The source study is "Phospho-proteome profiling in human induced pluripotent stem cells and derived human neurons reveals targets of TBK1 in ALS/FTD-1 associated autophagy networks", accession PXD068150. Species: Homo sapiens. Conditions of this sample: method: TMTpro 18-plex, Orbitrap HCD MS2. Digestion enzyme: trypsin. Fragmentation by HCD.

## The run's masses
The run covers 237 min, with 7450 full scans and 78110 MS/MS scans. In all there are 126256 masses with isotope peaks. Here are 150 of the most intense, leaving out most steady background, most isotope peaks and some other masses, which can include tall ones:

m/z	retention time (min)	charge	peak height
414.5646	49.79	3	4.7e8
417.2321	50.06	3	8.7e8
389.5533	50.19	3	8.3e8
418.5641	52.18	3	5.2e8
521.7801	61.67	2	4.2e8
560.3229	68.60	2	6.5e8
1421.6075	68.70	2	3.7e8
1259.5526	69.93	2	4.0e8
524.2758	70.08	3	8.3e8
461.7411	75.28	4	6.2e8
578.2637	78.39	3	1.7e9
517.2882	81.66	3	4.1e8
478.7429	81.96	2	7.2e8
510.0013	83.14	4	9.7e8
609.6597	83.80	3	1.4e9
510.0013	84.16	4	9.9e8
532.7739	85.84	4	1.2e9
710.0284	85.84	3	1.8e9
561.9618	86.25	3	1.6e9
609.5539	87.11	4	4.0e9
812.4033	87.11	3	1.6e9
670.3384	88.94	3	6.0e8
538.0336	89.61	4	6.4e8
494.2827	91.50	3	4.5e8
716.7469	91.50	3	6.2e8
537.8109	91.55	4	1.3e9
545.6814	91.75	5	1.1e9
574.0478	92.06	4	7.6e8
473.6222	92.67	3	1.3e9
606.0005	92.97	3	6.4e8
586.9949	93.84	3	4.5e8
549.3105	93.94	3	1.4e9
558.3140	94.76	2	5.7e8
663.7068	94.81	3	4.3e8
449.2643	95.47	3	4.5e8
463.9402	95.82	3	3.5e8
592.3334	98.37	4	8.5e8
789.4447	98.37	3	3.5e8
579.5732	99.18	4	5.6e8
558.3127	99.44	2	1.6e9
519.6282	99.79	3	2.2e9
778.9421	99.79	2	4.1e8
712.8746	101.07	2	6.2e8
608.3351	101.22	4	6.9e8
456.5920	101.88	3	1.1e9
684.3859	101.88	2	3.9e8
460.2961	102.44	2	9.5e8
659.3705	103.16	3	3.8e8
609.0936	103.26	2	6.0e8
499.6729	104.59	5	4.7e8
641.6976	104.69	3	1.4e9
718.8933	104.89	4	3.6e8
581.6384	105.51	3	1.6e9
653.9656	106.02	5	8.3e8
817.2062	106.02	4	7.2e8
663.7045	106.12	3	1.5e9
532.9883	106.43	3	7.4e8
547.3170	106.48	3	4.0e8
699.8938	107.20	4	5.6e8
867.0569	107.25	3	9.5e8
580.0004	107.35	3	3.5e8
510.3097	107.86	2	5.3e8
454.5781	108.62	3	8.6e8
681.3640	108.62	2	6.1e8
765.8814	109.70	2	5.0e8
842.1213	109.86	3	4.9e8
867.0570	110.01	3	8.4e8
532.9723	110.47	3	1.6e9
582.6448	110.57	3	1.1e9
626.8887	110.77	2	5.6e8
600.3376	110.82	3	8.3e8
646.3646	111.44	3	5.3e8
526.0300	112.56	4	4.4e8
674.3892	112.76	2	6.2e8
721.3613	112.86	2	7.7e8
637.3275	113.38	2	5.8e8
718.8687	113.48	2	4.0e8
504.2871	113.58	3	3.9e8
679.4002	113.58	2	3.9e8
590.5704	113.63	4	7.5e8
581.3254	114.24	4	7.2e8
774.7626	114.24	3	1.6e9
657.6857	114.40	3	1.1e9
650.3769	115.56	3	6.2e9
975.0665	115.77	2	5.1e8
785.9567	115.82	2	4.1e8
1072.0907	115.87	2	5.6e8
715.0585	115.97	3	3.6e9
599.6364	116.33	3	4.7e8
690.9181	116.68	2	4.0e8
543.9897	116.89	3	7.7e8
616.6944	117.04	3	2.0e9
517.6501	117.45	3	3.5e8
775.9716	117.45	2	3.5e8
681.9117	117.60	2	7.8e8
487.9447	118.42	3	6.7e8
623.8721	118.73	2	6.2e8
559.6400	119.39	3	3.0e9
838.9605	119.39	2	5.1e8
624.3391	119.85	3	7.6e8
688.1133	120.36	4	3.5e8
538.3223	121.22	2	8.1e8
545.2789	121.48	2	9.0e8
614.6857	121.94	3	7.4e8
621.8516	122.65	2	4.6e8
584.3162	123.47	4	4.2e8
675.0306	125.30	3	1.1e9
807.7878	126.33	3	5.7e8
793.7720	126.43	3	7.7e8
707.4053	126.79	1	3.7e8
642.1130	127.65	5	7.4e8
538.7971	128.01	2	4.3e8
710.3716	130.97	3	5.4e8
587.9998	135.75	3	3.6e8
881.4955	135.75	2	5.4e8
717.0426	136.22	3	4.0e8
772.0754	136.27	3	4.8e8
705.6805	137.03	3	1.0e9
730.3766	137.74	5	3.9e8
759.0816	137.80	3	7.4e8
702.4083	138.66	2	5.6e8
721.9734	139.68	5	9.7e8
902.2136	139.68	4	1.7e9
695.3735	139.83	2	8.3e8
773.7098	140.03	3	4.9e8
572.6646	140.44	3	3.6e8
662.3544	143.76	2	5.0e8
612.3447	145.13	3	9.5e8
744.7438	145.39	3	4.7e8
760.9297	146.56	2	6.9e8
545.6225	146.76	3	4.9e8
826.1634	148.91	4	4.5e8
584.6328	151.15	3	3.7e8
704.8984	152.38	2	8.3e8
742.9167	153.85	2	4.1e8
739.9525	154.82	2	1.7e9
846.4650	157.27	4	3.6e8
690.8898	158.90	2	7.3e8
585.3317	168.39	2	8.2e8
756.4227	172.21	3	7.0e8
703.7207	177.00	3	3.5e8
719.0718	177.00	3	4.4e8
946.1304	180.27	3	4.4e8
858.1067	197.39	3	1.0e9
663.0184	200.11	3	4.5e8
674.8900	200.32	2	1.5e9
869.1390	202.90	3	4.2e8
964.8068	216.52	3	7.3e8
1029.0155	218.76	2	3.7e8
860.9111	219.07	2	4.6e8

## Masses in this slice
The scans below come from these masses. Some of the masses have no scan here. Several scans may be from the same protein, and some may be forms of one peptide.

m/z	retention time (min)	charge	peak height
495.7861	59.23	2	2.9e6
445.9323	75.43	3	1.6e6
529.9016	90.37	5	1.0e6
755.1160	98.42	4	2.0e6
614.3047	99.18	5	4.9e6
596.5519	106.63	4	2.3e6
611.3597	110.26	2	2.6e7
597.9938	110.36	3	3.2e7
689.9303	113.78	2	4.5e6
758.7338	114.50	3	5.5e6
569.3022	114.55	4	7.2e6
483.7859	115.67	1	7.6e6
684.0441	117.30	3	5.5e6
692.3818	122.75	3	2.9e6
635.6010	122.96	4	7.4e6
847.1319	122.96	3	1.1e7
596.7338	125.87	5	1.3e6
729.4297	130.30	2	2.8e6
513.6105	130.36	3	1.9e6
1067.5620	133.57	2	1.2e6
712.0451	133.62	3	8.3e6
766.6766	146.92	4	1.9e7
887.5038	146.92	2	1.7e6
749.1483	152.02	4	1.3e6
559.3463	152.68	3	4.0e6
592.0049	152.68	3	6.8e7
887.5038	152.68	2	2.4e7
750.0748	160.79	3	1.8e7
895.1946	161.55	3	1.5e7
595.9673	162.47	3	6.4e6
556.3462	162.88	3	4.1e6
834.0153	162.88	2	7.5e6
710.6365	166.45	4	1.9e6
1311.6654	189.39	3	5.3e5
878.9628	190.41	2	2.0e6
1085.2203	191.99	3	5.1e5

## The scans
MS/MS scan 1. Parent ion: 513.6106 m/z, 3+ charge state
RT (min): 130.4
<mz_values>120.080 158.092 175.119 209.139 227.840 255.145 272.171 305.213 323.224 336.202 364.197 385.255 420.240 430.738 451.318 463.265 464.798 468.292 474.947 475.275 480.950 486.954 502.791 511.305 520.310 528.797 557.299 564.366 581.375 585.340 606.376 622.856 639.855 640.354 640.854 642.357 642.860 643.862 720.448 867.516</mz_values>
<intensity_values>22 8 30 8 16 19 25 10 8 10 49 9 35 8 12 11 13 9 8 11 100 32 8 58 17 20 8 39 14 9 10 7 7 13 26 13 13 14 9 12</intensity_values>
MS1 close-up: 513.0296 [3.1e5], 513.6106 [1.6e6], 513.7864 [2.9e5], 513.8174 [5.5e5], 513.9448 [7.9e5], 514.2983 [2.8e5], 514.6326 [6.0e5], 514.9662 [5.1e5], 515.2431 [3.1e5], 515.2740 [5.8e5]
Proposed peptide: [TMTpro]-DHFRLT[Phospho]IPR (prob. 0.98)
Protein: Unconventional myosin-VI (MYO6, Q9UM54)
Peak identities: {"F immonium": 120.080, "y1-NH3": 158.092, "y1": 175.119, "y2-NH3": 255.145, "y2": 272.171, "intact tag": 305.213, "y3": 385.255, "b1": 420.240, "b4²⁺": 430.738, "y4-H3PO4": 468.292, "precursor-H3PO4³⁺": 480.950, "y8-H3PO4²⁺": 511.305, "b6-H3PO4²⁺": 528.797, "b2": 557.299, "y5-H3PO4": 581.375, "b7-H3PO4²⁺": 585.340}

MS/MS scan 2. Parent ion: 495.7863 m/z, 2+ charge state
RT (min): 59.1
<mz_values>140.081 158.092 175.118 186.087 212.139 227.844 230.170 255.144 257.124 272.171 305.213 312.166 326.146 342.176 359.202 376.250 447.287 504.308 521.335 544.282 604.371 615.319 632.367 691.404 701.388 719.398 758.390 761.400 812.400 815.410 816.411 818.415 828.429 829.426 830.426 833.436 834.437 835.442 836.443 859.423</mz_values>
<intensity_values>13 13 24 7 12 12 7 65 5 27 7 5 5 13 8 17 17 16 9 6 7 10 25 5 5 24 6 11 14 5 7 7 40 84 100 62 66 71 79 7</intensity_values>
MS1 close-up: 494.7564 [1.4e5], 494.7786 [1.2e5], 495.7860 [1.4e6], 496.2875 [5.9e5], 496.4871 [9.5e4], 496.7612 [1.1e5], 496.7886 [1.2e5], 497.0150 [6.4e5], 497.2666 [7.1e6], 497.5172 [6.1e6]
Proposed peptide: [TMTpro]-AAGQSPR (prob. 0.99)
Protein: Tubulin-folding cofactor B (TBCB, Q99426)
Peak identities: {"y1-NH3": 158.092, "y1": 175.118, "y2-NH3": 255.144, "int. AGQ": 257.124, "y2": 272.171, "intact tag": 305.213, "y3-NH3": 342.176, "y3": 359.202, "b1": 376.250, "b2": 447.287, "b3": 504.308, "y5": 544.282, "a4": 604.371, "y6": 615.319, "b4": 632.367, "a5": 691.404, "b5-H2O": 701.388, "b5": 719.398}

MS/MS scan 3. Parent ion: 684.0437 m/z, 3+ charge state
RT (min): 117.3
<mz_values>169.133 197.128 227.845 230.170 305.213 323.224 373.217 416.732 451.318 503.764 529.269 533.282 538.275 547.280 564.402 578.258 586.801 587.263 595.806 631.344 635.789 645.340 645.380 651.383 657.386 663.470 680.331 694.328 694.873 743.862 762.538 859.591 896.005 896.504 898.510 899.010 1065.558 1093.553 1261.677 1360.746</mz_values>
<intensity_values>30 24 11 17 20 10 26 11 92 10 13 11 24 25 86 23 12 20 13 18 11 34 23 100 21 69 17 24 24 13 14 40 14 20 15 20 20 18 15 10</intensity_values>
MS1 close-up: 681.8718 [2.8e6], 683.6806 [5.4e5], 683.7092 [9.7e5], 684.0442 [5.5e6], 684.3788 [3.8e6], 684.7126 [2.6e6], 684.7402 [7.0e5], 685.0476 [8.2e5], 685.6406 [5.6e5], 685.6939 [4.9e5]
Proposed peptide: [TMTpro]-RTNS[Phospho]SSSSPVVLK[TMTpro] (prob. 0.80); else [TMTpro]-RT[Phospho]NSSSSSPVVLK[TMTpro] (prob. 0.10); else [TMTpro]-RTNSS[Phospho]SSSPVVLK[TMTpro] (prob. 0.05)
Protein: BRCA2-interacting transcriptional repressor EMSY (EMSY, Q7Z589)
Peak identities under the best match: {"int. PV-CO": 169.133, "int. PV": 197.128, "intact tag": 305.213, "b4-H3PO4²⁺": 373.217, "b5-H3PO4²⁺": 416.732, "y1": 451.318, "b7-H3PO4²⁺": 503.764, "b8-H3PO4²⁺": 547.280, "y2": 564.402, "b8-H2O²⁺": 587.263, "b9-H3PO4²⁺": 595.806, "b9-H2O²⁺": 635.789, "b10-H3PO4²⁺": 645.340, "precursor-H3PO4³⁺": 651.383, "y3": 663.470, "b10²⁺": 694.328, "b11-H3PO4²⁺": 694.873, "b11²⁺": 743.862, "y4": 762.538, "y5": 859.591, "b8-H3PO4": 1093.553}

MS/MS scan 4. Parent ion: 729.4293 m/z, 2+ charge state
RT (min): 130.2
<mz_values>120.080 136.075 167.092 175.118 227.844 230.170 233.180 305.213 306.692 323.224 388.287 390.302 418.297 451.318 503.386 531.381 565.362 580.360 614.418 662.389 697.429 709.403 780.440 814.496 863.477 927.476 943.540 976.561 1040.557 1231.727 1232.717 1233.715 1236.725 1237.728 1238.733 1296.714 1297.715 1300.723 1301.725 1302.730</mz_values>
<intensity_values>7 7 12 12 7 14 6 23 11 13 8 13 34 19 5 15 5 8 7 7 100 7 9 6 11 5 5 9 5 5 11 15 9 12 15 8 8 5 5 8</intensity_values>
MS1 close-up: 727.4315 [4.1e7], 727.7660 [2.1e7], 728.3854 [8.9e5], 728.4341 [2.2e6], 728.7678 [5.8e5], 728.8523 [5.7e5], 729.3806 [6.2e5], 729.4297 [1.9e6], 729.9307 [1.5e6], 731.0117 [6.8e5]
Proposed peptide: [TMTpro]-LIM[Oxidation]AEEK[TMTpro] (prob. 0.80); else [TMTpro]-LLM[Oxidation]AEEK[TMTpro] (prob. 0.20)
Protein: Trifunctional enzyme subunit beta, mitochondrial (HADHB, P55084) (or a close relative)
Peak identities under the best match: {"intact tag": 305.213, "a1": 390.302, "b1": 418.297, "y1": 451.318, "a2": 503.386, "b2": 531.381, "y2": 580.360, "b3-CH4SO": 614.418, "precursor-CH4SO²⁺": 697.429, "y3": 709.403, "y4": 780.440, "b5-CH4SO": 814.496, "y5-CH4SO": 863.477, "y5": 927.476, "b6-CH4SO": 943.540, "y6-CH4SO": 976.561, "y6": 1040.557}

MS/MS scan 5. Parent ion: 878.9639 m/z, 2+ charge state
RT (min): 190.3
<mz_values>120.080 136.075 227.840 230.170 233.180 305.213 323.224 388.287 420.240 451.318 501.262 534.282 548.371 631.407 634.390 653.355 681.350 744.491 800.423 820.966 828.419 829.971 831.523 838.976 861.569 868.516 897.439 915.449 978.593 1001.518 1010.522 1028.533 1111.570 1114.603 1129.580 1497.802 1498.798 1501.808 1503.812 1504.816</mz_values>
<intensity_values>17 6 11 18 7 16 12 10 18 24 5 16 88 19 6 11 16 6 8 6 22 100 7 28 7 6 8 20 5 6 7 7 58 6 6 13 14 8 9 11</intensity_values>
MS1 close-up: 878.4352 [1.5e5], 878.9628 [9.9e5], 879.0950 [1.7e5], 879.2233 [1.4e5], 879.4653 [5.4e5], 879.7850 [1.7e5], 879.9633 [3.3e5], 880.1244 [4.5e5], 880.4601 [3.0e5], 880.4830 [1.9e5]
Proposed peptide: [TMTpro]-DNFFSLT[Phospho]PK[TMTpro] (prob. 0.99)
Protein: Shugoshin 2 (SGO2, Q562F6)
Peak identities: {"F immonium": 120.080, "intact tag": 305.213, "b1": 420.240, "y1": 451.318, "b2": 534.282, "y2": 548.371, "y3-H3PO4": 631.407, "a3": 653.355, "b3": 681.350, "y4-H3PO4": 744.491, "a4": 800.423, "b4": 828.419, "precursor-H3PO4²⁺": 829.971, "y5-H3PO4": 831.523, "b5-H2O": 897.439, "b5": 915.449, "y6-H3PO4": 978.593, "b6-H2O": 1010.522, "b6": 1028.533, "b7-H3PO4": 1111.570}

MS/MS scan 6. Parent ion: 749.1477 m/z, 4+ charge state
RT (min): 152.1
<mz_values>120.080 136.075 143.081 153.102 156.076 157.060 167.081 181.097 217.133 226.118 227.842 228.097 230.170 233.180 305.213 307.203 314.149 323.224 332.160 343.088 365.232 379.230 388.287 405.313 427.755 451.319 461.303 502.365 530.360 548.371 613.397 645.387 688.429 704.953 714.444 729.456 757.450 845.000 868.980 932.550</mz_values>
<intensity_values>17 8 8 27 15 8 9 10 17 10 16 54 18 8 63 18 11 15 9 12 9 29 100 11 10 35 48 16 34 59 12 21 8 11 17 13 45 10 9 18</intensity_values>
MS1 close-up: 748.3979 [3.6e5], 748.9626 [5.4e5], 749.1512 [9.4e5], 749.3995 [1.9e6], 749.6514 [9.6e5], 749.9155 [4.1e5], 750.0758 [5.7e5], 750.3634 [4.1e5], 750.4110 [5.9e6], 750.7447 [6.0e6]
Proposed peptide: unknown

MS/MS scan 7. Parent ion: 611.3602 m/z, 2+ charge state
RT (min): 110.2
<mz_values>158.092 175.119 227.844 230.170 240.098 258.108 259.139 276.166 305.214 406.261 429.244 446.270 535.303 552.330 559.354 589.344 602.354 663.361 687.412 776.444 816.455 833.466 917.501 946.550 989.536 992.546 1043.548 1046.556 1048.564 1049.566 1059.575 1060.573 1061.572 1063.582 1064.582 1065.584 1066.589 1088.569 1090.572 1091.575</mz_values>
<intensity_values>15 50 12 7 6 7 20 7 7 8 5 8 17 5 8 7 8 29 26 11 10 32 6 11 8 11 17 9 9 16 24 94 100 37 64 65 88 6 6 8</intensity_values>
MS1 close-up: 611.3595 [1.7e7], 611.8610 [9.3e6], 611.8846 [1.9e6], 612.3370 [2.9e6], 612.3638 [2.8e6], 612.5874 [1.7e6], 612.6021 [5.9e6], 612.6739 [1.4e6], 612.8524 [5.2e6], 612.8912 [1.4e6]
Proposed peptide: [TMTpro]-TEQLGLTR (prob. 0.99)
Protein: Ribosome biogenesis protein WDR12 (WDR12, Q9GZL7)
Peak identities: {"y1-NH3": 158.092, "y1": 175.119, "y2-NH3": 259.139, "y2": 276.166, "intact tag": 305.214, "b1": 406.261, "y4-NH3": 429.244, "y4": 446.270, "b2": 535.303, "y5": 559.354, "precursor-H2O²⁺": 602.354, "b3": 663.361, "y6": 687.412, "b4": 776.444, "y7": 816.455, "b5": 833.466, "b6": 946.550}

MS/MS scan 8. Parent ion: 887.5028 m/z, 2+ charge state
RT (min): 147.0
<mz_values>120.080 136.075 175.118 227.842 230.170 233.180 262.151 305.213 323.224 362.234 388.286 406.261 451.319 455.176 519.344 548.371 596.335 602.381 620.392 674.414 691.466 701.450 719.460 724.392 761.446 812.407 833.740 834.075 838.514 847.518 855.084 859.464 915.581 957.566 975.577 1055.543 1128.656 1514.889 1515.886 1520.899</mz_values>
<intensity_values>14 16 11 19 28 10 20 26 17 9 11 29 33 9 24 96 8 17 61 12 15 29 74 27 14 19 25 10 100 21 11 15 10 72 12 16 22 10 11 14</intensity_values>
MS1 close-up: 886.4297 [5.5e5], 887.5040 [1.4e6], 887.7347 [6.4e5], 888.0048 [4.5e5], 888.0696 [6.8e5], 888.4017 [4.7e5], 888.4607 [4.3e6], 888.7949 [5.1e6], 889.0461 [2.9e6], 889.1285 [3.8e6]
Proposed peptide: [TMTpro]-TITVPVSGS[Phospho]PK[TMTpro] (prob. 0.95)
Protein: BRCA2-interacting transcriptional repressor EMSY (EMSY, Q7Z589)
Peak identities: {"intact tag": 305.213, "b1": 406.261, "y1": 451.319, "b2": 519.344, "y2": 548.371, "b3-H2O": 602.381, "b3": 620.392, "y4-H3PO4": 674.414, "a4": 691.466, "b4-H2O": 701.450, "b4": 719.460, "y5-H3PO4": 761.446, "precursor-H3PO4²⁺": 838.514, "b6": 915.581, "y7-H3PO4": 957.566, "y7": 1055.543, "b9-H3PO4": 1128.656}

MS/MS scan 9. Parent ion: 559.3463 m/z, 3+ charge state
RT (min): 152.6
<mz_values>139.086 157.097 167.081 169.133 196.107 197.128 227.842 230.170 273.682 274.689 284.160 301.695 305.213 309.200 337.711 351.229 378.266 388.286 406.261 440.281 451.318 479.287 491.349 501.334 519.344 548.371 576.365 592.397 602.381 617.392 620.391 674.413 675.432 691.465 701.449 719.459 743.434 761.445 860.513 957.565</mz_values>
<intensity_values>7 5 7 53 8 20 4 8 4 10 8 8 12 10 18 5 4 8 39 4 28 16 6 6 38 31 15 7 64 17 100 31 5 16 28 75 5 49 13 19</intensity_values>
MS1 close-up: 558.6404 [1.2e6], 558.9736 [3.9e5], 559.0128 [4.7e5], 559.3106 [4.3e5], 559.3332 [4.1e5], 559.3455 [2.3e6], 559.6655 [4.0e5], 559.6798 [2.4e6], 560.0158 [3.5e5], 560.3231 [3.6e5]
Relative to scan 8, this peptide measures about 97.97 Da lighter. Recurring here: scan 8's b1, b2, b3, b4, y1 and y2. Shifted by that mass: that scan's y7 to 957.565.
Proposed peptide: [TMTpro]-TITVPVSGS[Dehydrated]PK[TMTpro] (prob. 0.90)
Protein: BRCA2-interacting transcriptional repressor EMSY (EMSY, Q7Z589)
Peak identities: {"int. S[Dehydrated]P-CO": 139.086, "int. S[Dehydrated]P": 167.081, "int. VP-CO": 169.133, "int. VP": 197.128, "y2²⁺": 274.689, "int. PVS": 284.160, "intact tag": 305.213, "y3²⁺": 309.200, "y4²⁺": 337.711, "a1": 378.266, "b1": 406.261, "y1": 451.318, "y7²⁺": 479.287, "a2": 491.349, "b2-H2O": 501.334, "b2": 519.344, "y2": 548.371, "a3": 592.397, "b3-H2O": 602.381, "y3": 617.392, "b3": 620.391, "y4": 674.413, "a4": 691.465, "b4-H2O": 701.449, "b4": 719.459, "y5-H2O": 743.434, "y5": 761.445, "y6": 860.513, "y7": 957.565}

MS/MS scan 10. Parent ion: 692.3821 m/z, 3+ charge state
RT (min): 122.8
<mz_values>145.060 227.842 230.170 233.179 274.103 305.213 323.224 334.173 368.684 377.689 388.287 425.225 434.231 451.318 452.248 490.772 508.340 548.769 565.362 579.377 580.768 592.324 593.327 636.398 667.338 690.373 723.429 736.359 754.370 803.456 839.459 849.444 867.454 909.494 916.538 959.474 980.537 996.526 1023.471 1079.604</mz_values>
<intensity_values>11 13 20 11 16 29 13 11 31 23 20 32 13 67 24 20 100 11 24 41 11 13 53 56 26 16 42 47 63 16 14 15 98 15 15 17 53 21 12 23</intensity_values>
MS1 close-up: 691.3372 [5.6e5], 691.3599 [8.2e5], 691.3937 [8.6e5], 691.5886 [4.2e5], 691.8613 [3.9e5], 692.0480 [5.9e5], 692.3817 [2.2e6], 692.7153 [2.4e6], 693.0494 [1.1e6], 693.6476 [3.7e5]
Proposed peptide: [TMTpro]-M[Oxidation]SQSIIVSGESGAGK[TMTpro] (prob. 0.99)
Protein: Unconventional myosin-VI (MYO6, Q9UM54)
Peak identities: {"int. SG": 145.060, "int. SGE": 274.103, "intact tag": 305.213, "y1": 451.318, "b1": 452.248, "y2": 508.340, "y3": 579.377, "y4": 636.398, "b3": 667.338, "b4-CH4SO": 690.373, "y5": 723.429, "b4-H2O": 736.359, "b4": 754.370, "b5-CH4SO": 803.456, "a5": 839.459, "b5-H2O": 849.444, "b5": 867.454, "y7": 909.494, "b6-CH4SO": 916.538, "b6": 980.537, "y8": 996.526, "b7": 1079.604}

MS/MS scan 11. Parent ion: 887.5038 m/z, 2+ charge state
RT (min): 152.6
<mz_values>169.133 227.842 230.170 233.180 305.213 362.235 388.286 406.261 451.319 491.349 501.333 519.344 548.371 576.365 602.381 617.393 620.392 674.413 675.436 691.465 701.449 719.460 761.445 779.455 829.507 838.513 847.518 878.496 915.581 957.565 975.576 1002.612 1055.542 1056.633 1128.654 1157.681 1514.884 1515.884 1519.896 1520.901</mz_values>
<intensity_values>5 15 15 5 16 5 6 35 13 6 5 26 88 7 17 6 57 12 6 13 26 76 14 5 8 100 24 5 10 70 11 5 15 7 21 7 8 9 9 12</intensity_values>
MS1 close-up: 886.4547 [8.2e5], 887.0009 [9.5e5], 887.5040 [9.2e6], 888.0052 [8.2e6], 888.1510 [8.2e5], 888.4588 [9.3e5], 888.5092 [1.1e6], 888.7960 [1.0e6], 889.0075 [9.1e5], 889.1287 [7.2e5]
The same precursor as scan 8, but 6 min later. The peaks in common include scan 8's b1, b2, b3, b4, b6, y1, y2 and y7.
Proposed peptide: [TMTpro]-TITVPVSGS[Phospho]PK[TMTpro] (prob. 0.99)
Protein: BRCA2-interacting transcriptional repressor EMSY (EMSY, Q7Z589)
Peak identities: {"intact tag": 305.213, "b1": 406.261, "y1": 451.319, "a2": 491.349, "b2-H2O": 501.333, "b2": 519.344, "y2": 548.371, "b3-H2O": 602.381, "y3-H3PO4": 617.393, "b3": 620.392, "y4-H3PO4": 674.413, "a4": 691.465, "b4-H2O": 701.449, "b4": 719.460, "y5-H3PO4": 761.445, "precursor-H3PO4²⁺": 838.513, "precursor-H2O²⁺": 878.496, "b6": 915.581, "y7-H3PO4": 957.565, "b7": 1002.612, "y7": 1055.542, "y8-H3PO4": 1056.633, "b9-H3PO4": 1128.654, "y9-H3PO4": 1157.681}

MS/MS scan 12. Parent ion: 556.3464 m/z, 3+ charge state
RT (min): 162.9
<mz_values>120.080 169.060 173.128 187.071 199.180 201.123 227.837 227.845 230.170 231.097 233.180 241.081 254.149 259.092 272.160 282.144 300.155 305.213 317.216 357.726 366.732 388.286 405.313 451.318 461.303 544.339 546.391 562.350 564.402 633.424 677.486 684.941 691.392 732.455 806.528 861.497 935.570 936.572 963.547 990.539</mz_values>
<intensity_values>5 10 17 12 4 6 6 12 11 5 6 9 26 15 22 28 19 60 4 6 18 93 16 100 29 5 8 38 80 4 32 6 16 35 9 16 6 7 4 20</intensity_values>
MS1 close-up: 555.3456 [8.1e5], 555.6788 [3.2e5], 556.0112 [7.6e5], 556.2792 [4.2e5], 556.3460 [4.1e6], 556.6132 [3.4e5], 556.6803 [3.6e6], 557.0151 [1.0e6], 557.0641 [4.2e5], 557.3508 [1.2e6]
Proposed peptide: [Acetyl]-GSLK[TMTpro]EELLK[TMTpro] (prob. 0.99)
Protein: Switch-associated protein 70 (SWAP70, Q9UH65)
Peak identities: {"b2-H2O": 169.060, "int. SL-CO": 173.128, "b2": 187.071, "int. SL": 201.123, "int. EE-CO": 231.097, "int. EE-H2O": 241.081, "int. EE": 259.092, "a3": 272.160, "b3-H2O": 282.144, "b3": 300.155, "intact tag": 305.213, "b4-H2O²⁺": 357.726, "b4²⁺": 366.732, "y1": 451.318, "int. K[TMTpro]E-H2O": 544.339, "y2-H2O": 546.391, "int. K[TMTpro]E": 562.350, "y2": 564.402, "int. SLK[TMTpro]": 633.424, "y3": 677.486, "int. K[TMTpro]EE": 691.392, "b4": 732.455, "y4": 806.528, "b5": 861.497, "y5": 935.570, "y5 13C": 936.572, "b6": 990.539}

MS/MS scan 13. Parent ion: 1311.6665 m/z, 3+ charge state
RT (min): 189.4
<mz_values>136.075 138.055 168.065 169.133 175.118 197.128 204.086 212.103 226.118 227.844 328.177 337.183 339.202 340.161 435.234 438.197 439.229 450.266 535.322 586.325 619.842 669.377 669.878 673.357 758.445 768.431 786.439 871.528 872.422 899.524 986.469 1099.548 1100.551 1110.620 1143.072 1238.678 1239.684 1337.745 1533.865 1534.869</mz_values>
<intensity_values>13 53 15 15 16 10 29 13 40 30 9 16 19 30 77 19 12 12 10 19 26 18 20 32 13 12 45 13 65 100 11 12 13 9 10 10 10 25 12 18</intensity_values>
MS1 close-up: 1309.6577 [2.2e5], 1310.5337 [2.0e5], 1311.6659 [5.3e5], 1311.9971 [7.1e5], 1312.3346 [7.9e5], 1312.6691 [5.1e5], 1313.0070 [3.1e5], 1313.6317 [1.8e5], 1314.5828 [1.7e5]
Proposed peptide: [TMTpro]-GSHSLLPNQVPVPQLPVQSATS[Phospho]PDLNPPQDPYR (prob. 0.60); else [TMTpro]-GSHSLLPNQVPVPQLPVQS[Phospho]ATSPDLNPPQDPYR (prob. 0.20); else [TMTpro]-GSHSLLPNQVPVPQLPVQSAT[Phospho]SPDLNPPQDPYR (prob. 0.10)
Protein: Transcription factor 4 (TCF4, P15884)
Peak identities under the best match: {"Y immonium": 136.075, "int. VP-CO": 169.133, "y1": 175.118, "int. VP": 197.128, "int. PN": 212.103, "int. PQ": 226.118, "b4-H2O²⁺": 328.177, "b4²⁺": 337.183, "int. PQL": 339.202, "int. PNQ": 340.161, "y3": 435.234, "int. PPQD": 438.197, "int. PNQV": 439.229, "b6²⁺": 450.266, "int. PVPQL": 535.322, "b3": 586.325, "b9²⁺": 619.842, "b10²⁺": 669.377, "b10²⁺ 13C": 669.878, "b4": 673.357, "a5": 758.445, "b5-H2O": 768.431, "b5": 786.439, "a6": 871.528, "y7": 872.422, "b6": 899.524, "y8": 986.469, "y9": 1099.548, "y9 13C": 1100.551, "b8": 1110.620, "b9": 1238.678, "b9 13C": 1239.684, "b10": 1337.745, "b12": 1533.865, "b12 13C": 1534.869}

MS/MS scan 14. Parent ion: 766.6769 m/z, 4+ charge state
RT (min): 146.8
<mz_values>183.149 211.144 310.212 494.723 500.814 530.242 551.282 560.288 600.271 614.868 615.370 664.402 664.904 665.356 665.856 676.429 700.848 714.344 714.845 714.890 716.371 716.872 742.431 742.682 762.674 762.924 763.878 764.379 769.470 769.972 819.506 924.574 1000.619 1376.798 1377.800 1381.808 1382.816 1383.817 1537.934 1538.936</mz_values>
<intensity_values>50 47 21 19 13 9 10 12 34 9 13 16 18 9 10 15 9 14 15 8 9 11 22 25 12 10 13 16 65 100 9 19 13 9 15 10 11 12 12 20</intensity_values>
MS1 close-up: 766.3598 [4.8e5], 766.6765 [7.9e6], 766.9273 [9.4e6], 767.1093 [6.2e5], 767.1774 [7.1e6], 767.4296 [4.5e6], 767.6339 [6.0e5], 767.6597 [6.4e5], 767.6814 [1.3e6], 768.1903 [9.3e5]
Proposed peptide: [TMTpro]-RSSS[Phospho]GEAGTPLVPIVVEPARPGAK[TMTpro] (prob. 0.30); else [TMTpro]-RSS[Phospho]SGEAGTPLVPIVVEPARPGAK[TMTpro] (prob. 0.30); else [TMTpro]-RS[Phospho]SSGEAGTPLVPIVVEPARPGAK[TMTpro] (prob. 0.30)
Protein: Microtubule-associated serine/threonine-protein kinase 1 (MAST1, Q9Y2H9)
Peak identities under the best match: {"int. PLV": 310.212, "b6²⁺": 494.723, "y7²⁺": 500.814, "b7²⁺": 530.242, "b9-H3PO4²⁺": 560.288, "b9-H2O²⁺": 600.271, "y9²⁺": 614.868, "y9²⁺ 13C": 615.370, "y10²⁺": 664.402, "y10²⁺ 13C": 664.904, "b11-H3PO4²⁺": 665.356, "b11-H3PO4²⁺ 13C": 665.856, "y4": 676.429, "b11²⁺": 714.344, "b11²⁺ 13C": 714.845, "b12-H3PO4²⁺": 714.890, "b12²⁺": 763.878, "b12²⁺ 13C": 764.379, "y12²⁺": 769.470, "y12²⁺ 13C": 769.972, "y7": 1000.619, "y12": 1537.934, "y12 13C": 1538.936}

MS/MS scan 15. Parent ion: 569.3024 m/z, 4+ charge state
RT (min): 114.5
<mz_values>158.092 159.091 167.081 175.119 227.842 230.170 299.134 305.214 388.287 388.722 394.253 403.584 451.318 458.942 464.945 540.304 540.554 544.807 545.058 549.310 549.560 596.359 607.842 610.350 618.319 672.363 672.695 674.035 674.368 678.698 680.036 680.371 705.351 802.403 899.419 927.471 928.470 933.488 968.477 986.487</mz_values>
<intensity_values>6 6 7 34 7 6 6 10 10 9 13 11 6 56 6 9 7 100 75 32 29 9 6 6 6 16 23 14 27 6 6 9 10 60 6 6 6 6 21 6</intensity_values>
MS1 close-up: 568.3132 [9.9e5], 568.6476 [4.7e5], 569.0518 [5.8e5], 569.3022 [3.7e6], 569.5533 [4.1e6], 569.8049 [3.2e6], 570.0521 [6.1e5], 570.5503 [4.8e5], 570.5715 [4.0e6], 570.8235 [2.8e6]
Proposed peptide: [TMTpro]-RWEK[TMTpro]PS[Phospho]PSNVTER (prob. 0.99)
Protein: Shugoshin 2 (SGO2, Q562F6)
Peak identities: {"y1-NH3": 158.092, "W immonium": 159.091, "y1": 175.119, "int. PSN": 299.134, "intact tag": 305.214, "b3²⁺": 388.722, "b4³⁺": 403.584, "precursor-H3PO4⁴⁺": 544.807, "precursor-H3PO4⁴⁺ 13C": 545.058, "b4-NH3²⁺": 596.359, "y5": 618.319, "y6": 705.351, "y7": 802.403, "y9-H3PO4": 968.477}

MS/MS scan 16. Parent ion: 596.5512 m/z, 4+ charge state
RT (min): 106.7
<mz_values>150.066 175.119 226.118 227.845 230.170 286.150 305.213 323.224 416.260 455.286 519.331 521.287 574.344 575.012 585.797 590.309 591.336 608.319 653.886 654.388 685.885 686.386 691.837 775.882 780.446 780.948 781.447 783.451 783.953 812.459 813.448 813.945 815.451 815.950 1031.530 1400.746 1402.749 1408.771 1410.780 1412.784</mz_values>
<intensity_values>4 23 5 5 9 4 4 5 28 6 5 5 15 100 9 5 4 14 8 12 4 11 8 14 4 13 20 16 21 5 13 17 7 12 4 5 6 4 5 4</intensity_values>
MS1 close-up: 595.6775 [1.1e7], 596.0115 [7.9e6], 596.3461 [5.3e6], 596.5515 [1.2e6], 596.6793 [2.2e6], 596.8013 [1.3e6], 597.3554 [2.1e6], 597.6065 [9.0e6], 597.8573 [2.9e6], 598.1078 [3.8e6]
Proposed peptide: [TMTpro]-SESPQPAPDWGSQRPFHR (prob. 0.90)
Protein: HCLS1-associated protein X-1 (HAX1, O00165)
Peak identities: {"y1": 175.119, "intact tag": 305.213, "b2": 521.287, "y9²⁺": 585.797, "b3-H2O": 590.309, "b3": 608.319, "y11²⁺": 691.837, "y13²⁺": 775.882}

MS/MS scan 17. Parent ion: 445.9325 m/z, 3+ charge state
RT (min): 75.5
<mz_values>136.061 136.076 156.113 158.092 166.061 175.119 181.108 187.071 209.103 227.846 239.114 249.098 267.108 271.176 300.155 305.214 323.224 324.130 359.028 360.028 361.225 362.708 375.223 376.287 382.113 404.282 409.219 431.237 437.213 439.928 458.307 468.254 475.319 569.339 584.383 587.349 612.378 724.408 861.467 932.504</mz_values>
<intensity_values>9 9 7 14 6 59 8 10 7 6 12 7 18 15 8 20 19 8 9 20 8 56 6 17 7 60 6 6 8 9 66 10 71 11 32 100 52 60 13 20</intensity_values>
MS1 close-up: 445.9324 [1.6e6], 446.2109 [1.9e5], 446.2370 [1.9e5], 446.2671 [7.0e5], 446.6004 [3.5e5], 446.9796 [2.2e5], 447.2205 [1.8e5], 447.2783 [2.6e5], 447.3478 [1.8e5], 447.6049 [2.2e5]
Proposed peptide: [TMTpro]-VAHHEGLIR (prob. 0.99)
Protein: Switch-associated protein 70 (SWAP70, Q9UH65)
Peak identities: {"y1-NH3": 158.092, "y1": 175.119, "int. AH-CO": 181.108, "int. EG": 187.071, "int. AH": 209.103, "int. HE-CO": 239.114, "int. HE-H2O": 249.098, "int. HE": 267.108, "y2-NH3": 271.176, "int. EGL": 300.155, "intact tag": 305.214, "int. HEG": 324.130, "y6²⁺": 362.708, "b4²⁺": 375.223, "a1": 376.287, "b1": 404.282, "y7²⁺": 431.237, "int. HEGL": 437.213, "precursor-H2O³⁺": 439.928, "y4": 458.307, "b6²⁺": 468.254, "b2": 475.319, "y5-H2O": 569.339, "a3": 584.383, "y5": 587.349, "b3": 612.378, "y6": 724.408, "y7": 861.467, "y8": 932.504}

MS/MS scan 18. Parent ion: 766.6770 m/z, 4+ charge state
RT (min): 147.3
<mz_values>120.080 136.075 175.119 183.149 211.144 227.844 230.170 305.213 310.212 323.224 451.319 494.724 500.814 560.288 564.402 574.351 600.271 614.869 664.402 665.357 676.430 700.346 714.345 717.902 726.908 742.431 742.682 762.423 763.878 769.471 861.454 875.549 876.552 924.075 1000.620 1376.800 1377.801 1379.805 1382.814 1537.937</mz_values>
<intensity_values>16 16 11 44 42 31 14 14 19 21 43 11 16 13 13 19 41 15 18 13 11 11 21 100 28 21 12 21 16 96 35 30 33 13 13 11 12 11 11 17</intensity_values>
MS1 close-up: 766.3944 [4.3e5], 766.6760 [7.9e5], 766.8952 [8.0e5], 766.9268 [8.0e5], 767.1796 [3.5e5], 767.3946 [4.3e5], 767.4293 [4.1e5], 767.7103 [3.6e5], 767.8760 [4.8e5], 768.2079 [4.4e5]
Proposed peptide: [TMTpro]-RSSS[Phospho]GEAGTPLVPIVVEPARPGAK[TMTpro] (prob. 0.30); else [TMTpro]-RSS[Phospho]SGEAGTPLVPIVVEPARPGAK[TMTpro] (prob. 0.30); else [TMTpro]-RS[Phospho]SSGEAGTPLVPIVVEPARPGAK[TMTpro] (prob. 0.25)
Protein: Microtubule-associated serine/threonine-protein kinase 1 (MAST1, Q9Y2H9)
Peak identities under the best match: {"int. PL-CO": 183.149, "int. PL": 211.144, "intact tag": 305.213, "int. PLV": 310.212, "y1": 451.319, "b6²⁺": 494.724, "y7²⁺": 500.814, "b9-H3PO4²⁺": 560.288, "b9-H2O²⁺": 600.271, "y9²⁺": 614.869, "y10²⁺": 664.402, "b11-H3PO4²⁺": 665.357, "y4": 676.430, "b11²⁺": 714.345, "precursor-NH3⁴⁺": 762.423, "b12²⁺": 763.878, "y12²⁺": 769.471, "y14²⁺": 875.549, "y15²⁺": 924.075, "y7": 1000.620, "y12": 1537.937}

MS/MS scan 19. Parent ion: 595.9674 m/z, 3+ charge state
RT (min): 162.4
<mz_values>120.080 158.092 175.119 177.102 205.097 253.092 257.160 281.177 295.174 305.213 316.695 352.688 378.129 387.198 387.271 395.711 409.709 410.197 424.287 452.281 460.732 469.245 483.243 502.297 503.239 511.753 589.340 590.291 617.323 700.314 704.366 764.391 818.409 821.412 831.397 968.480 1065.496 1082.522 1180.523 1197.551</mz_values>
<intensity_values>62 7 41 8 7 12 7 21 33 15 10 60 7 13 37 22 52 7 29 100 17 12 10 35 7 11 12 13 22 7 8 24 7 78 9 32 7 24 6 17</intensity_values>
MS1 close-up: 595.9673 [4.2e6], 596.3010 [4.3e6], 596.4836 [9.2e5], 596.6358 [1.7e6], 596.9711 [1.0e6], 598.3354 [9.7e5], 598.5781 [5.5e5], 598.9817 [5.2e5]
Proposed peptide: [TMTpro]-FHDNFGFDDLVR (prob. 0.99)
Protein: HCLS1-associated protein X-1 (HAX1, O00165)
Peak identities: {"F immonium": 120.080, "y1-NH3": 158.092, "y1": 175.119, "int. FG-CO": 177.102, "int. FG": 205.097, "int. HD": 253.092, "y2-NH3": 257.160, "b2²⁺": 295.174, "intact tag": 305.213, "b3²⁺": 352.688, "int. FDD": 378.129, "y3": 387.271, "b4²⁺": 409.709, "a1": 424.287, "b1": 452.281, "b5²⁺": 483.243, "y4": 502.297, "b6-NH3²⁺": 503.239, "b6²⁺": 511.753, "b2": 589.340, "precursor-NH3³⁺": 590.291, "y5": 617.323, "b9²⁺": 700.314, "b3": 704.366, "y6": 764.391, "b4": 818.409, "y7": 821.412, "y8": 968.480, "y9-NH3": 1065.496, "y9": 1082.522, "y10-NH3": 1180.523, "y10": 1197.551}

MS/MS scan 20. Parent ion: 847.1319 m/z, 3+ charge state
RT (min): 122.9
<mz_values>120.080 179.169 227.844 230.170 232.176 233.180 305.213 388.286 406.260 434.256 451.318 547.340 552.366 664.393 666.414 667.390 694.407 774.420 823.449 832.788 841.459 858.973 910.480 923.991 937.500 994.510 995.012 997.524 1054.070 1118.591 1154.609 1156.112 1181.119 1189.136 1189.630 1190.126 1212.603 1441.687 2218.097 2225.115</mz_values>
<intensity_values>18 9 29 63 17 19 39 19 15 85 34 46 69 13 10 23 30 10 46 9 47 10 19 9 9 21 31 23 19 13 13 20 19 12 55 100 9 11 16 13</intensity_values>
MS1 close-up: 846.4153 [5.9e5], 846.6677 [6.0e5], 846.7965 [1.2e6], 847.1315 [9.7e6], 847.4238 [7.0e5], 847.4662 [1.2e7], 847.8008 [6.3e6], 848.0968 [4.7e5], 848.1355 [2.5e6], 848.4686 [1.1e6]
Proposed peptide: [TMTpro]-ELFESSTNNNK[TMTpro]DTK[TMTpro] (prob. 0.99)
Protein: Unconventional myosin-VI (MYO6, Q9UM54)
Peak identities: {"F immonium": 120.080, "intact tag": 305.213, "a1": 406.260, "b1": 434.256, "y1": 451.318, "b2": 547.340, "y2": 552.366, "y6²⁺": 664.393, "a3": 666.414, "y3": 667.390, "b3": 694.407, "b4": 823.449, "precursor-NH3³⁺": 841.459, "y10²⁺": 858.973, "b5": 910.480, "b12²⁺": 994.510, "b12²⁺ 13C": 995.012, "b8": 1212.603}

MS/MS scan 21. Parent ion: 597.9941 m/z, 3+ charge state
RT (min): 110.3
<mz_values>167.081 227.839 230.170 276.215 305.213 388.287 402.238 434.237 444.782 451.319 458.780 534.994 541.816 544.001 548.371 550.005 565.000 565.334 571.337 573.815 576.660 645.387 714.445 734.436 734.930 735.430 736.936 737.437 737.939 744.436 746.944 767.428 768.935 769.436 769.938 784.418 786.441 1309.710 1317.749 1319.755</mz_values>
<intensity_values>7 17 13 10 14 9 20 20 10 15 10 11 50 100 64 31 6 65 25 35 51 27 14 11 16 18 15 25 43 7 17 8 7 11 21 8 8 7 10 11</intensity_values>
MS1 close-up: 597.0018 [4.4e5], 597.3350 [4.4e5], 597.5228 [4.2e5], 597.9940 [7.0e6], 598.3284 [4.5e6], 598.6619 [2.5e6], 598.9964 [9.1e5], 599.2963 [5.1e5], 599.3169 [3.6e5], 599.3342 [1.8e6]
Proposed peptide: [TMTpro]-M[Oxidation]ASTRLPS[Phospho]PK[TMTpro] (prob. 0.90)
Protein: BRCA2-interacting transcriptional repressor EMSY (EMSY, Q7Z589)
Peak identities: {"intact tag": 305.213, "b5²⁺": 434.237, "y1": 451.319, "y2": 548.371, "precursor-H3PO4³⁺": 565.334, "b8-H3PO4²⁺": 573.815, "precursor-CH4SO³⁺": 576.660, "y4-H3PO4": 714.445}

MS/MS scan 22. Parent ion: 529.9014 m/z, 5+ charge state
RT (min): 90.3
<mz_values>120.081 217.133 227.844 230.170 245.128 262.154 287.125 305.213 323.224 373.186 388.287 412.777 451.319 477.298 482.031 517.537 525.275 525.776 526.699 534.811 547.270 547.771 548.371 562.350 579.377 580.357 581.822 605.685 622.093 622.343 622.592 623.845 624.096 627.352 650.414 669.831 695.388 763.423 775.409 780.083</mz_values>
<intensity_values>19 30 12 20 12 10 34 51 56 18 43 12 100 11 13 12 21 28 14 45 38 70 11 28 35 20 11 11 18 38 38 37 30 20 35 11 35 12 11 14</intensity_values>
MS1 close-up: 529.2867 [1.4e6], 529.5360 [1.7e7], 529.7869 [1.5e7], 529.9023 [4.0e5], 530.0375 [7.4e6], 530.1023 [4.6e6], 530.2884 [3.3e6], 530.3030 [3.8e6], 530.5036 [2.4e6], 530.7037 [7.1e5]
Proposed peptide: unknown

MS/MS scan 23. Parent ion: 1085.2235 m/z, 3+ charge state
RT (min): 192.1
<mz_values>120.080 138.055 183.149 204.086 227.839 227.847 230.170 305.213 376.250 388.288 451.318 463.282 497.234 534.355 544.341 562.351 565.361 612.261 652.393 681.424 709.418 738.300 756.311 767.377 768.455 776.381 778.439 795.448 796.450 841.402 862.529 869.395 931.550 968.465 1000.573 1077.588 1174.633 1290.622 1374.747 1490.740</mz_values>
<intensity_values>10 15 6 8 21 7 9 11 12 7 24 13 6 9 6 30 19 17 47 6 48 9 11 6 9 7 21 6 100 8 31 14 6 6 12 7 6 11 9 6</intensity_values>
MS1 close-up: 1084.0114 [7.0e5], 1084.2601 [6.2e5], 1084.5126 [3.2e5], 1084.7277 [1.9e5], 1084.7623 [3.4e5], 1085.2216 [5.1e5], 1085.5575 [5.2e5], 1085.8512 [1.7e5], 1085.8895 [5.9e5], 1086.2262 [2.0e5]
Proposed peptide: [TMTpro]-ASVFSPPSSQDSGLVSLSSSS[Phospho]PISNK[TMTpro] (prob. 0.90)
Protein: Doublesex- and mab-3-related transcription factor 1 (DMRT1, Q9Y5R6)
Peak identities: {"F immonium": 120.080, "intact tag": 305.213, "b1": 376.250, "y1": 451.318, "b2": 463.282, "int. PPSSQ": 497.234, "a3": 534.355, "b3-H2O": 544.341, "b3": 562.351, "y2": 565.361, "int. PPSSQD": 612.261, "y3": 652.393, "a4": 681.424, "b4": 709.418, "a5": 768.455, "b5-H2O": 778.439, "b5": 796.450, "y5": 862.529, "y6-H3PO4": 931.550, "b8": 1077.588, "y9": 1290.622, "y11": 1490.740}

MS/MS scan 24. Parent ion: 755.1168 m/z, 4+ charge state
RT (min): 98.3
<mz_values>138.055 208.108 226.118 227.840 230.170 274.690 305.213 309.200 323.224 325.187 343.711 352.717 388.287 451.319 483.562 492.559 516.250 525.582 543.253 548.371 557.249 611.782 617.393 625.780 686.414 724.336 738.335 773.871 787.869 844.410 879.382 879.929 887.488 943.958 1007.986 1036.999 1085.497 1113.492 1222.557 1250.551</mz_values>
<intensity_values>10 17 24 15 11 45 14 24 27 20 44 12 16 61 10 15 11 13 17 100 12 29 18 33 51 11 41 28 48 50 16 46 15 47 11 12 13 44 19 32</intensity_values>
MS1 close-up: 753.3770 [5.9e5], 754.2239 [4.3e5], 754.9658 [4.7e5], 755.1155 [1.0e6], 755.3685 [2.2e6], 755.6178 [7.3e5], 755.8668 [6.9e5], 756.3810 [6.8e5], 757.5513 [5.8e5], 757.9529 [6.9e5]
Proposed peptide: [TMTpro]-YPAGHGS[Phospho]ASESEHRSWARESK[TMTpro] (prob. 0.35)
Peak identities: {"intact tag": 305.213, "y1": 451.319, "y16-H2O²⁺": 1085.497}

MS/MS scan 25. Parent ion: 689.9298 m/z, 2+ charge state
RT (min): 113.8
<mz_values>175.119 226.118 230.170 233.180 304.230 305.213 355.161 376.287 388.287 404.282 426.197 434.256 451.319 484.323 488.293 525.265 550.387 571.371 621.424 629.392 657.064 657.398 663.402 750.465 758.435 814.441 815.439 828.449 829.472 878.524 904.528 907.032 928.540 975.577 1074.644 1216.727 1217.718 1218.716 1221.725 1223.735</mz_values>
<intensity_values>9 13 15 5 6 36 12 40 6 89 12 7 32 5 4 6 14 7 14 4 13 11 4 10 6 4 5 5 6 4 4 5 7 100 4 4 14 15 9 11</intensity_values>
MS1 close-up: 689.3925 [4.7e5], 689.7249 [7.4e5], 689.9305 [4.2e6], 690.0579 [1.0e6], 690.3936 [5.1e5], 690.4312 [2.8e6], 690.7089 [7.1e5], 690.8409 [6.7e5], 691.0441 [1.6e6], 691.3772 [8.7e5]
Proposed peptide: [TMTpro]-VPQEAVK[TMTpro] (prob. 0.99)
Protein: Tudor and KH domain-containing protein (TDRKH, Q9Y2W6)
Peak identities: {"int. PQ": 226.118, "intact tag": 305.213, "int. PQE": 355.161, "a1": 376.287, "b1": 404.282, "int. PQEA": 426.197, "y1": 451.319, "y6²⁺": 488.293, "int. PQEAV": 525.265, "y2": 550.387, "y3": 621.424, "b3": 629.392, "y4": 750.465, "b4": 758.435, "b5": 829.472, "y5": 878.524, "b6": 928.540, "y6": 975.577}

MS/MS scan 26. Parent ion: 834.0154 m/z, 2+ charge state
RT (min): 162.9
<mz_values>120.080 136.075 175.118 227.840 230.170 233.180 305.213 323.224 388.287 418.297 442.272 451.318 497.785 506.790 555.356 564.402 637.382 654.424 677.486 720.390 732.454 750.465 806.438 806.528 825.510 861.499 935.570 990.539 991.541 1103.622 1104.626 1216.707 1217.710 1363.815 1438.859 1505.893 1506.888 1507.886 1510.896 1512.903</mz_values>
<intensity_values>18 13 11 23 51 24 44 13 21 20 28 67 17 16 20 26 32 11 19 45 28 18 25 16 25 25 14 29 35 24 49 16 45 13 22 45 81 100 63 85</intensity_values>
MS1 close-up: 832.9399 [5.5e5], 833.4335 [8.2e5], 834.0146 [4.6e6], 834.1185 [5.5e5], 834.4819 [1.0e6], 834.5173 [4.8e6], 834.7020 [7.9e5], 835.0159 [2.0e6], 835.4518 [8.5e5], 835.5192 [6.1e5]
The same neutral mass as scan 12, at another charge and at about the same time. The peaks in common include that scan's b4, b5, b6, y1, y2, y3, y4 and y5.
Proposed peptide: [Acetyl]-GSLK[TMTpro]EELLK[TMTpro] (prob. 0.99)
Protein: Switch-associated protein 70 (SWAP70, Q9UH65)
Peak identities: {"intact tag": 305.213, "y1": 451.318, "y2": 564.402, "y3": 677.486, "b4": 732.454, "y4": 806.528, "b5": 861.499, "y5": 935.570, "b6": 990.539, "b6 13C": 991.541, "b7": 1103.622, "b8": 1216.707}

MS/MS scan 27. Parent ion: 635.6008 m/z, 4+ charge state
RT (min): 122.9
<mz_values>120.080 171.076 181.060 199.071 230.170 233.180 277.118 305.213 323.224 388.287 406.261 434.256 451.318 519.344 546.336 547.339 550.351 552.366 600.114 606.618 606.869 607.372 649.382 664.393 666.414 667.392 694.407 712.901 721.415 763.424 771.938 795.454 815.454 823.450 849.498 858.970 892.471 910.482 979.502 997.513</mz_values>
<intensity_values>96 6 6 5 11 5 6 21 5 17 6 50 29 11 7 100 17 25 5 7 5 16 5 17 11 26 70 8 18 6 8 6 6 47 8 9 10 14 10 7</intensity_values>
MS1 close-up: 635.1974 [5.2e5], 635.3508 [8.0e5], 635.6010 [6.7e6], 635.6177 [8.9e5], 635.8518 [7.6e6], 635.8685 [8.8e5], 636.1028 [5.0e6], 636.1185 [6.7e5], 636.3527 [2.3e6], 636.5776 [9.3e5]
The same neutral mass as scan 20, in a different charge state and at about the same time. Shared peaks include scan 20's b3, b4, b5, y1, y2, y3, y6²⁺ and y10²⁺.
Proposed peptide: [TMTpro]-ELFESSTNNNK[TMTpro]DTK[TMTpro] (prob. 0.99)
Protein: Unconventional myosin-VI (MYO6, Q9UM54)
Peak identities: {"F immonium": 120.080, "int. FE": 277.118, "intact tag": 305.213, "a1": 406.261, "b1": 434.256, "y1": 451.318, "a2": 519.344, "b2": 547.339, "y4²⁺": 550.351, "y2": 552.366, "y5²⁺": 607.372, "y3-H2O": 649.382, "y6²⁺": 664.393, "a3": 666.414, "y3": 667.392, "b3": 694.407, "y7-NH3²⁺": 712.901, "y7²⁺": 721.415, "y8-NH3²⁺": 763.424, "y8²⁺": 771.938, "a4": 795.454, "y9²⁺": 815.454, "b4": 823.450, "y10²⁺": 858.970, "b5-H2O": 892.471, "b5": 910.482, "b6-H2O": 979.502, "b6": 997.513}

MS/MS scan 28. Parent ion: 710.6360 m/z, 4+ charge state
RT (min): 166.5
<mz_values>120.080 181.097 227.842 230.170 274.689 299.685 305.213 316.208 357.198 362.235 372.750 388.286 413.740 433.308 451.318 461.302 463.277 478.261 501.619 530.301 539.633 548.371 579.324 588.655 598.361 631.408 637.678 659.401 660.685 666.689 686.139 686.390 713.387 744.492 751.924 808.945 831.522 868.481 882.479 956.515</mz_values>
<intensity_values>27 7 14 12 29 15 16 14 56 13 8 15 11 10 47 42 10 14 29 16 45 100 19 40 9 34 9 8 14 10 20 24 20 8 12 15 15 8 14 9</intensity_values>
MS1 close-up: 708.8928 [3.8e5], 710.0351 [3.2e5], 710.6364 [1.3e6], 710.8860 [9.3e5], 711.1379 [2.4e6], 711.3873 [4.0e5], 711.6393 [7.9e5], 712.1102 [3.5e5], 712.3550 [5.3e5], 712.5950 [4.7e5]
Proposed peptide: [TMTpro]-GVHDLEK[TMTpro]DNFFSLT[Phospho]PK[TMTpro] (prob. 0.99)
Protein: Shugoshin 2 (SGO2, Q562F6)
Peak identities: {"F immonium": 120.080, "y2²⁺": 274.689, "b3²⁺": 299.685, "intact tag": 305.213, "y3-H3PO4²⁺": 316.208, "b4²⁺": 357.198, "b1": 362.235, "y4-H3PO4²⁺": 372.750, "b5²⁺": 413.740, "a2": 433.308, "y1": 451.318, "b2": 461.302, "b7³⁺": 463.277, "b6²⁺": 478.261, "b8³⁺": 501.619, "b9³⁺": 539.633, "y2": 548.371, "b10³⁺": 588.655, "b3": 598.361, "y3-H3PO4": 631.408, "b11³⁺": 637.678, "b12³⁺": 666.689, "precursor-H3PO4⁴⁺": 686.139, "precursor-H3PO4⁴⁺ 13C": 686.390, "b4": 713.387, "y4-H3PO4": 744.492, "b8²⁺": 751.924, "b9²⁺": 808.945, "y5-H3PO4": 831.522, "b10²⁺": 882.479}

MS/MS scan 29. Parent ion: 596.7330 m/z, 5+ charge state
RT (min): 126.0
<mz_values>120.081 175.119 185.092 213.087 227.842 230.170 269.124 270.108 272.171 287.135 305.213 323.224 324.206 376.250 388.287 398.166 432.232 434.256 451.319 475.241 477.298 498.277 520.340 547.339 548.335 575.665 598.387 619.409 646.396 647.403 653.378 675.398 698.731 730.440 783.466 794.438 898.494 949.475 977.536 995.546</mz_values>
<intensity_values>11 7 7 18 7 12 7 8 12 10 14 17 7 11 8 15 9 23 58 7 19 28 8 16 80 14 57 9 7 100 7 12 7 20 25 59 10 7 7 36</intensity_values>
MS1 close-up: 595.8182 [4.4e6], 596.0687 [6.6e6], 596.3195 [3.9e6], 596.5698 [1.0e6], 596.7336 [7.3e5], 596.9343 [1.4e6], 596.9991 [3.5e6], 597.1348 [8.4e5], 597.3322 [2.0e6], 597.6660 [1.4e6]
Proposed peptide: unidentified
A peptide near this m/z would explain some peaks: [TMTpro]-ATAVM[Oxidation]PDGQFK[TMTpro] [z=3] - y1 451.319, b2 477.298, b3 548.335, y2 598.387, b4 647.403, y4 783.466, b5 794.438, y5 898.494, y6 995.546

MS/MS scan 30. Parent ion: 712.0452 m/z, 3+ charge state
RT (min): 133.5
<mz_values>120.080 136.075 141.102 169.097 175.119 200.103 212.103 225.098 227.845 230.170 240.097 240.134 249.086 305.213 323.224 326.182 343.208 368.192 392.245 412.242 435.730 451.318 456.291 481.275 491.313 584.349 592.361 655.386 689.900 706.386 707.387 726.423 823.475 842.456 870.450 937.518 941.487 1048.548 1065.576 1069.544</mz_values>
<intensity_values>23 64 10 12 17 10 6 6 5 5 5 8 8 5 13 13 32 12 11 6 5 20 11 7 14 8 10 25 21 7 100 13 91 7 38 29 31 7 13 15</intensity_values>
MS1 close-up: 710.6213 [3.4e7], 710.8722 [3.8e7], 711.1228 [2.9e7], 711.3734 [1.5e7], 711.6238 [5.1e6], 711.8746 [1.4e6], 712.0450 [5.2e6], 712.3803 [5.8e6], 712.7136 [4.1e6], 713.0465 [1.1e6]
Proposed peptide: [TMTpro]-SVTDYAQQNPAAQIPAR (prob. 0.99)
Protein: a variant or close relative of Unconventional myosin-VI (MYO6, Q9UM54)
Peak identities: {"Y immonium": 136.075, "int. PA-CO": 141.102, "int. PA": 169.097, "y1": 175.119, "int. AQ": 200.103, "int. NP": 212.103, "int. PAA": 240.134, "intact tag": 305.213, "y3-NH3": 326.182, "y3": 343.208, "int. PAAQ": 368.192, "b1": 392.245, "y8²⁺": 412.242, "y4": 456.291, "int. PAAQI": 481.275, "b2": 491.313, "y5": 584.349, "b3": 592.361, "y6": 655.386, "b4": 707.387, "y7": 726.423, "y8": 823.475, "a5": 842.456, "b5": 870.450, "y9": 937.518, "b6": 941.487, "y10-NH3": 1048.548, "y10": 1065.576, "b7": 1069.544}

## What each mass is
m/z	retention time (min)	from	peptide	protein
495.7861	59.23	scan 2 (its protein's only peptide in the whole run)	[TMTpro]-AAGQSPR	TBCB (rests on one peptide)
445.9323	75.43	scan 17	[TMTpro]-VAHHEGLIR	SWAP70
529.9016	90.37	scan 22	unknown	-
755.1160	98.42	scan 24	[TMTpro]-YPAGHGS[Phospho]ASESEHRSWARESK[TMTpro] (only a guess)	-
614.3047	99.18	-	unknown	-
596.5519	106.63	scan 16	[TMTpro]-SESPQPAPDWGSQRPFHR	HAX1
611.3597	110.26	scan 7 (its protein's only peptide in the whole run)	[TMTpro]-TEQLGLTR	WDR12 (rests on one peptide)
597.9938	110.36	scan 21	[TMTpro]-M[Oxidation]ASTRLPS[Phospho]PK[TMTpro]	EMSY
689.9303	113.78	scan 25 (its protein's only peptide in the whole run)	[TMTpro]-VPQEAVK[TMTpro]	TDRKH (rests on one peptide)
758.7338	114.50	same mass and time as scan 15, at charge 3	[TMTpro]-RWEK[TMTpro]PS[Phospho]PSNVTER	SGO2
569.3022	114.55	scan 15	[TMTpro]-RWEK[TMTpro]PS[Phospho]PSNVTER	SGO2
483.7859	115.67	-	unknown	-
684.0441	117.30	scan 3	[TMTpro]-RTNS[Phospho]SSSSPVVLK[TMTpro] (site uncertain)	EMSY
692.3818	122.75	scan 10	[TMTpro]-M[Oxidation]SQSIIVSGESGAGK[TMTpro]	MYO6
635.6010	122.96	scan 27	[TMTpro]-ELFESSTNNNK[TMTpro]DTK[TMTpro]	MYO6
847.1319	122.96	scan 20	[TMTpro]-ELFESSTNNNK[TMTpro]DTK[TMTpro]	MYO6
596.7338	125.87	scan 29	unknown	-
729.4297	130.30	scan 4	[TMTpro]-LIM[Oxidation]AEEK[TMTpro] (I or L uncertain)	HADHB (or a close relative)
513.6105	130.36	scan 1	[TMTpro]-DHFRLT[Phospho]IPR	MYO6
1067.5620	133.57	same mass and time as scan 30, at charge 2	[TMTpro]-SVTDYAQQNPAAQIPAR	a variant or close relative of MYO6
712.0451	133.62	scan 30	[TMTpro]-SVTDYAQQNPAAQIPAR	a variant or close relative of MYO6
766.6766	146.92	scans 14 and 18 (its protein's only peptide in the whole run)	[TMTpro]-RSSS[Phospho]GEAGTPLVPIVVEPARPGAK[TMTpro] (site uncertain)	MAST1 (rests on one peptide)
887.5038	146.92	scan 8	[TMTpro]-TITVPVSGS[Phospho]PK[TMTpro]	EMSY
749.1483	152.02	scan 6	unknown	-
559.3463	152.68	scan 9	[TMTpro]-TITVPVSGS[Dehydrated]PK[TMTpro]	EMSY
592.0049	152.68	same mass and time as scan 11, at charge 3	[TMTpro]-TITVPVSGS[Phospho]PK[TMTpro]	EMSY
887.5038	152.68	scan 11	[TMTpro]-TITVPVSGS[Phospho]PK[TMTpro]	EMSY
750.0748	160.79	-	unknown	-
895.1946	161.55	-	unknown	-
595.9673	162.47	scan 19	[TMTpro]-FHDNFGFDDLVR	HAX1
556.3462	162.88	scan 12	[Acetyl]-GSLK[TMTpro]EELLK[TMTpro]	SWAP70
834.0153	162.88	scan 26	[Acetyl]-GSLK[TMTpro]EELLK[TMTpro]	SWAP70
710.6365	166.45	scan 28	[TMTpro]-GVHDLEK[TMTpro]DNFFSLT[Phospho]PK[TMTpro]	SGO2
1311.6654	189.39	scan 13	[TMTpro]-GSHSLLPNQVPVPQLPVQSATS[Phospho]PDLNPPQDPYR (site uncertain)	TCF4
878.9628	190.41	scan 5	[TMTpro]-DNFFSLT[Phospho]PK[TMTpro]	SGO2
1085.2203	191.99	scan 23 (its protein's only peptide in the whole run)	[TMTpro]-ASVFSPPSSQDSGLVSLSSSS[Phospho]PISNK[TMTpro]	DMRT1 (rests on one peptide)

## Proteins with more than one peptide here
- Scans 1, 10, 20, 27 and 30: 4 peptides of Unconventional myosin-VI (MYO6, Q9UM54) or of its close relatives.
- Scans 3, 8, 9, 11 and 21: 3 peptides of BRCA2-interacting transcriptional repressor EMSY (EMSY, Q7Z589). These scans cover residues 206-218, 230-240 and 378-387 of its 1322 residues.
- Scans 5, 15 and 28: 3 peptides of Shugoshin 2 (SGO2, Q562F6). These scans cover residues 261-273 and 832-847 of its 1265 residues.
- Scans 12, 17 and 26: 2 peptides of Switch-associated protein 70 (SWAP70, Q9UH65). These scans cover residues 2-10 and 538-546 of its 585 residues.
- Scans 16 and 19: 2 peptides of HCLS1-associated protein X-1 (HAX1, O00165). These scans cover residues 75-86 and 151-168 of its 279 residues.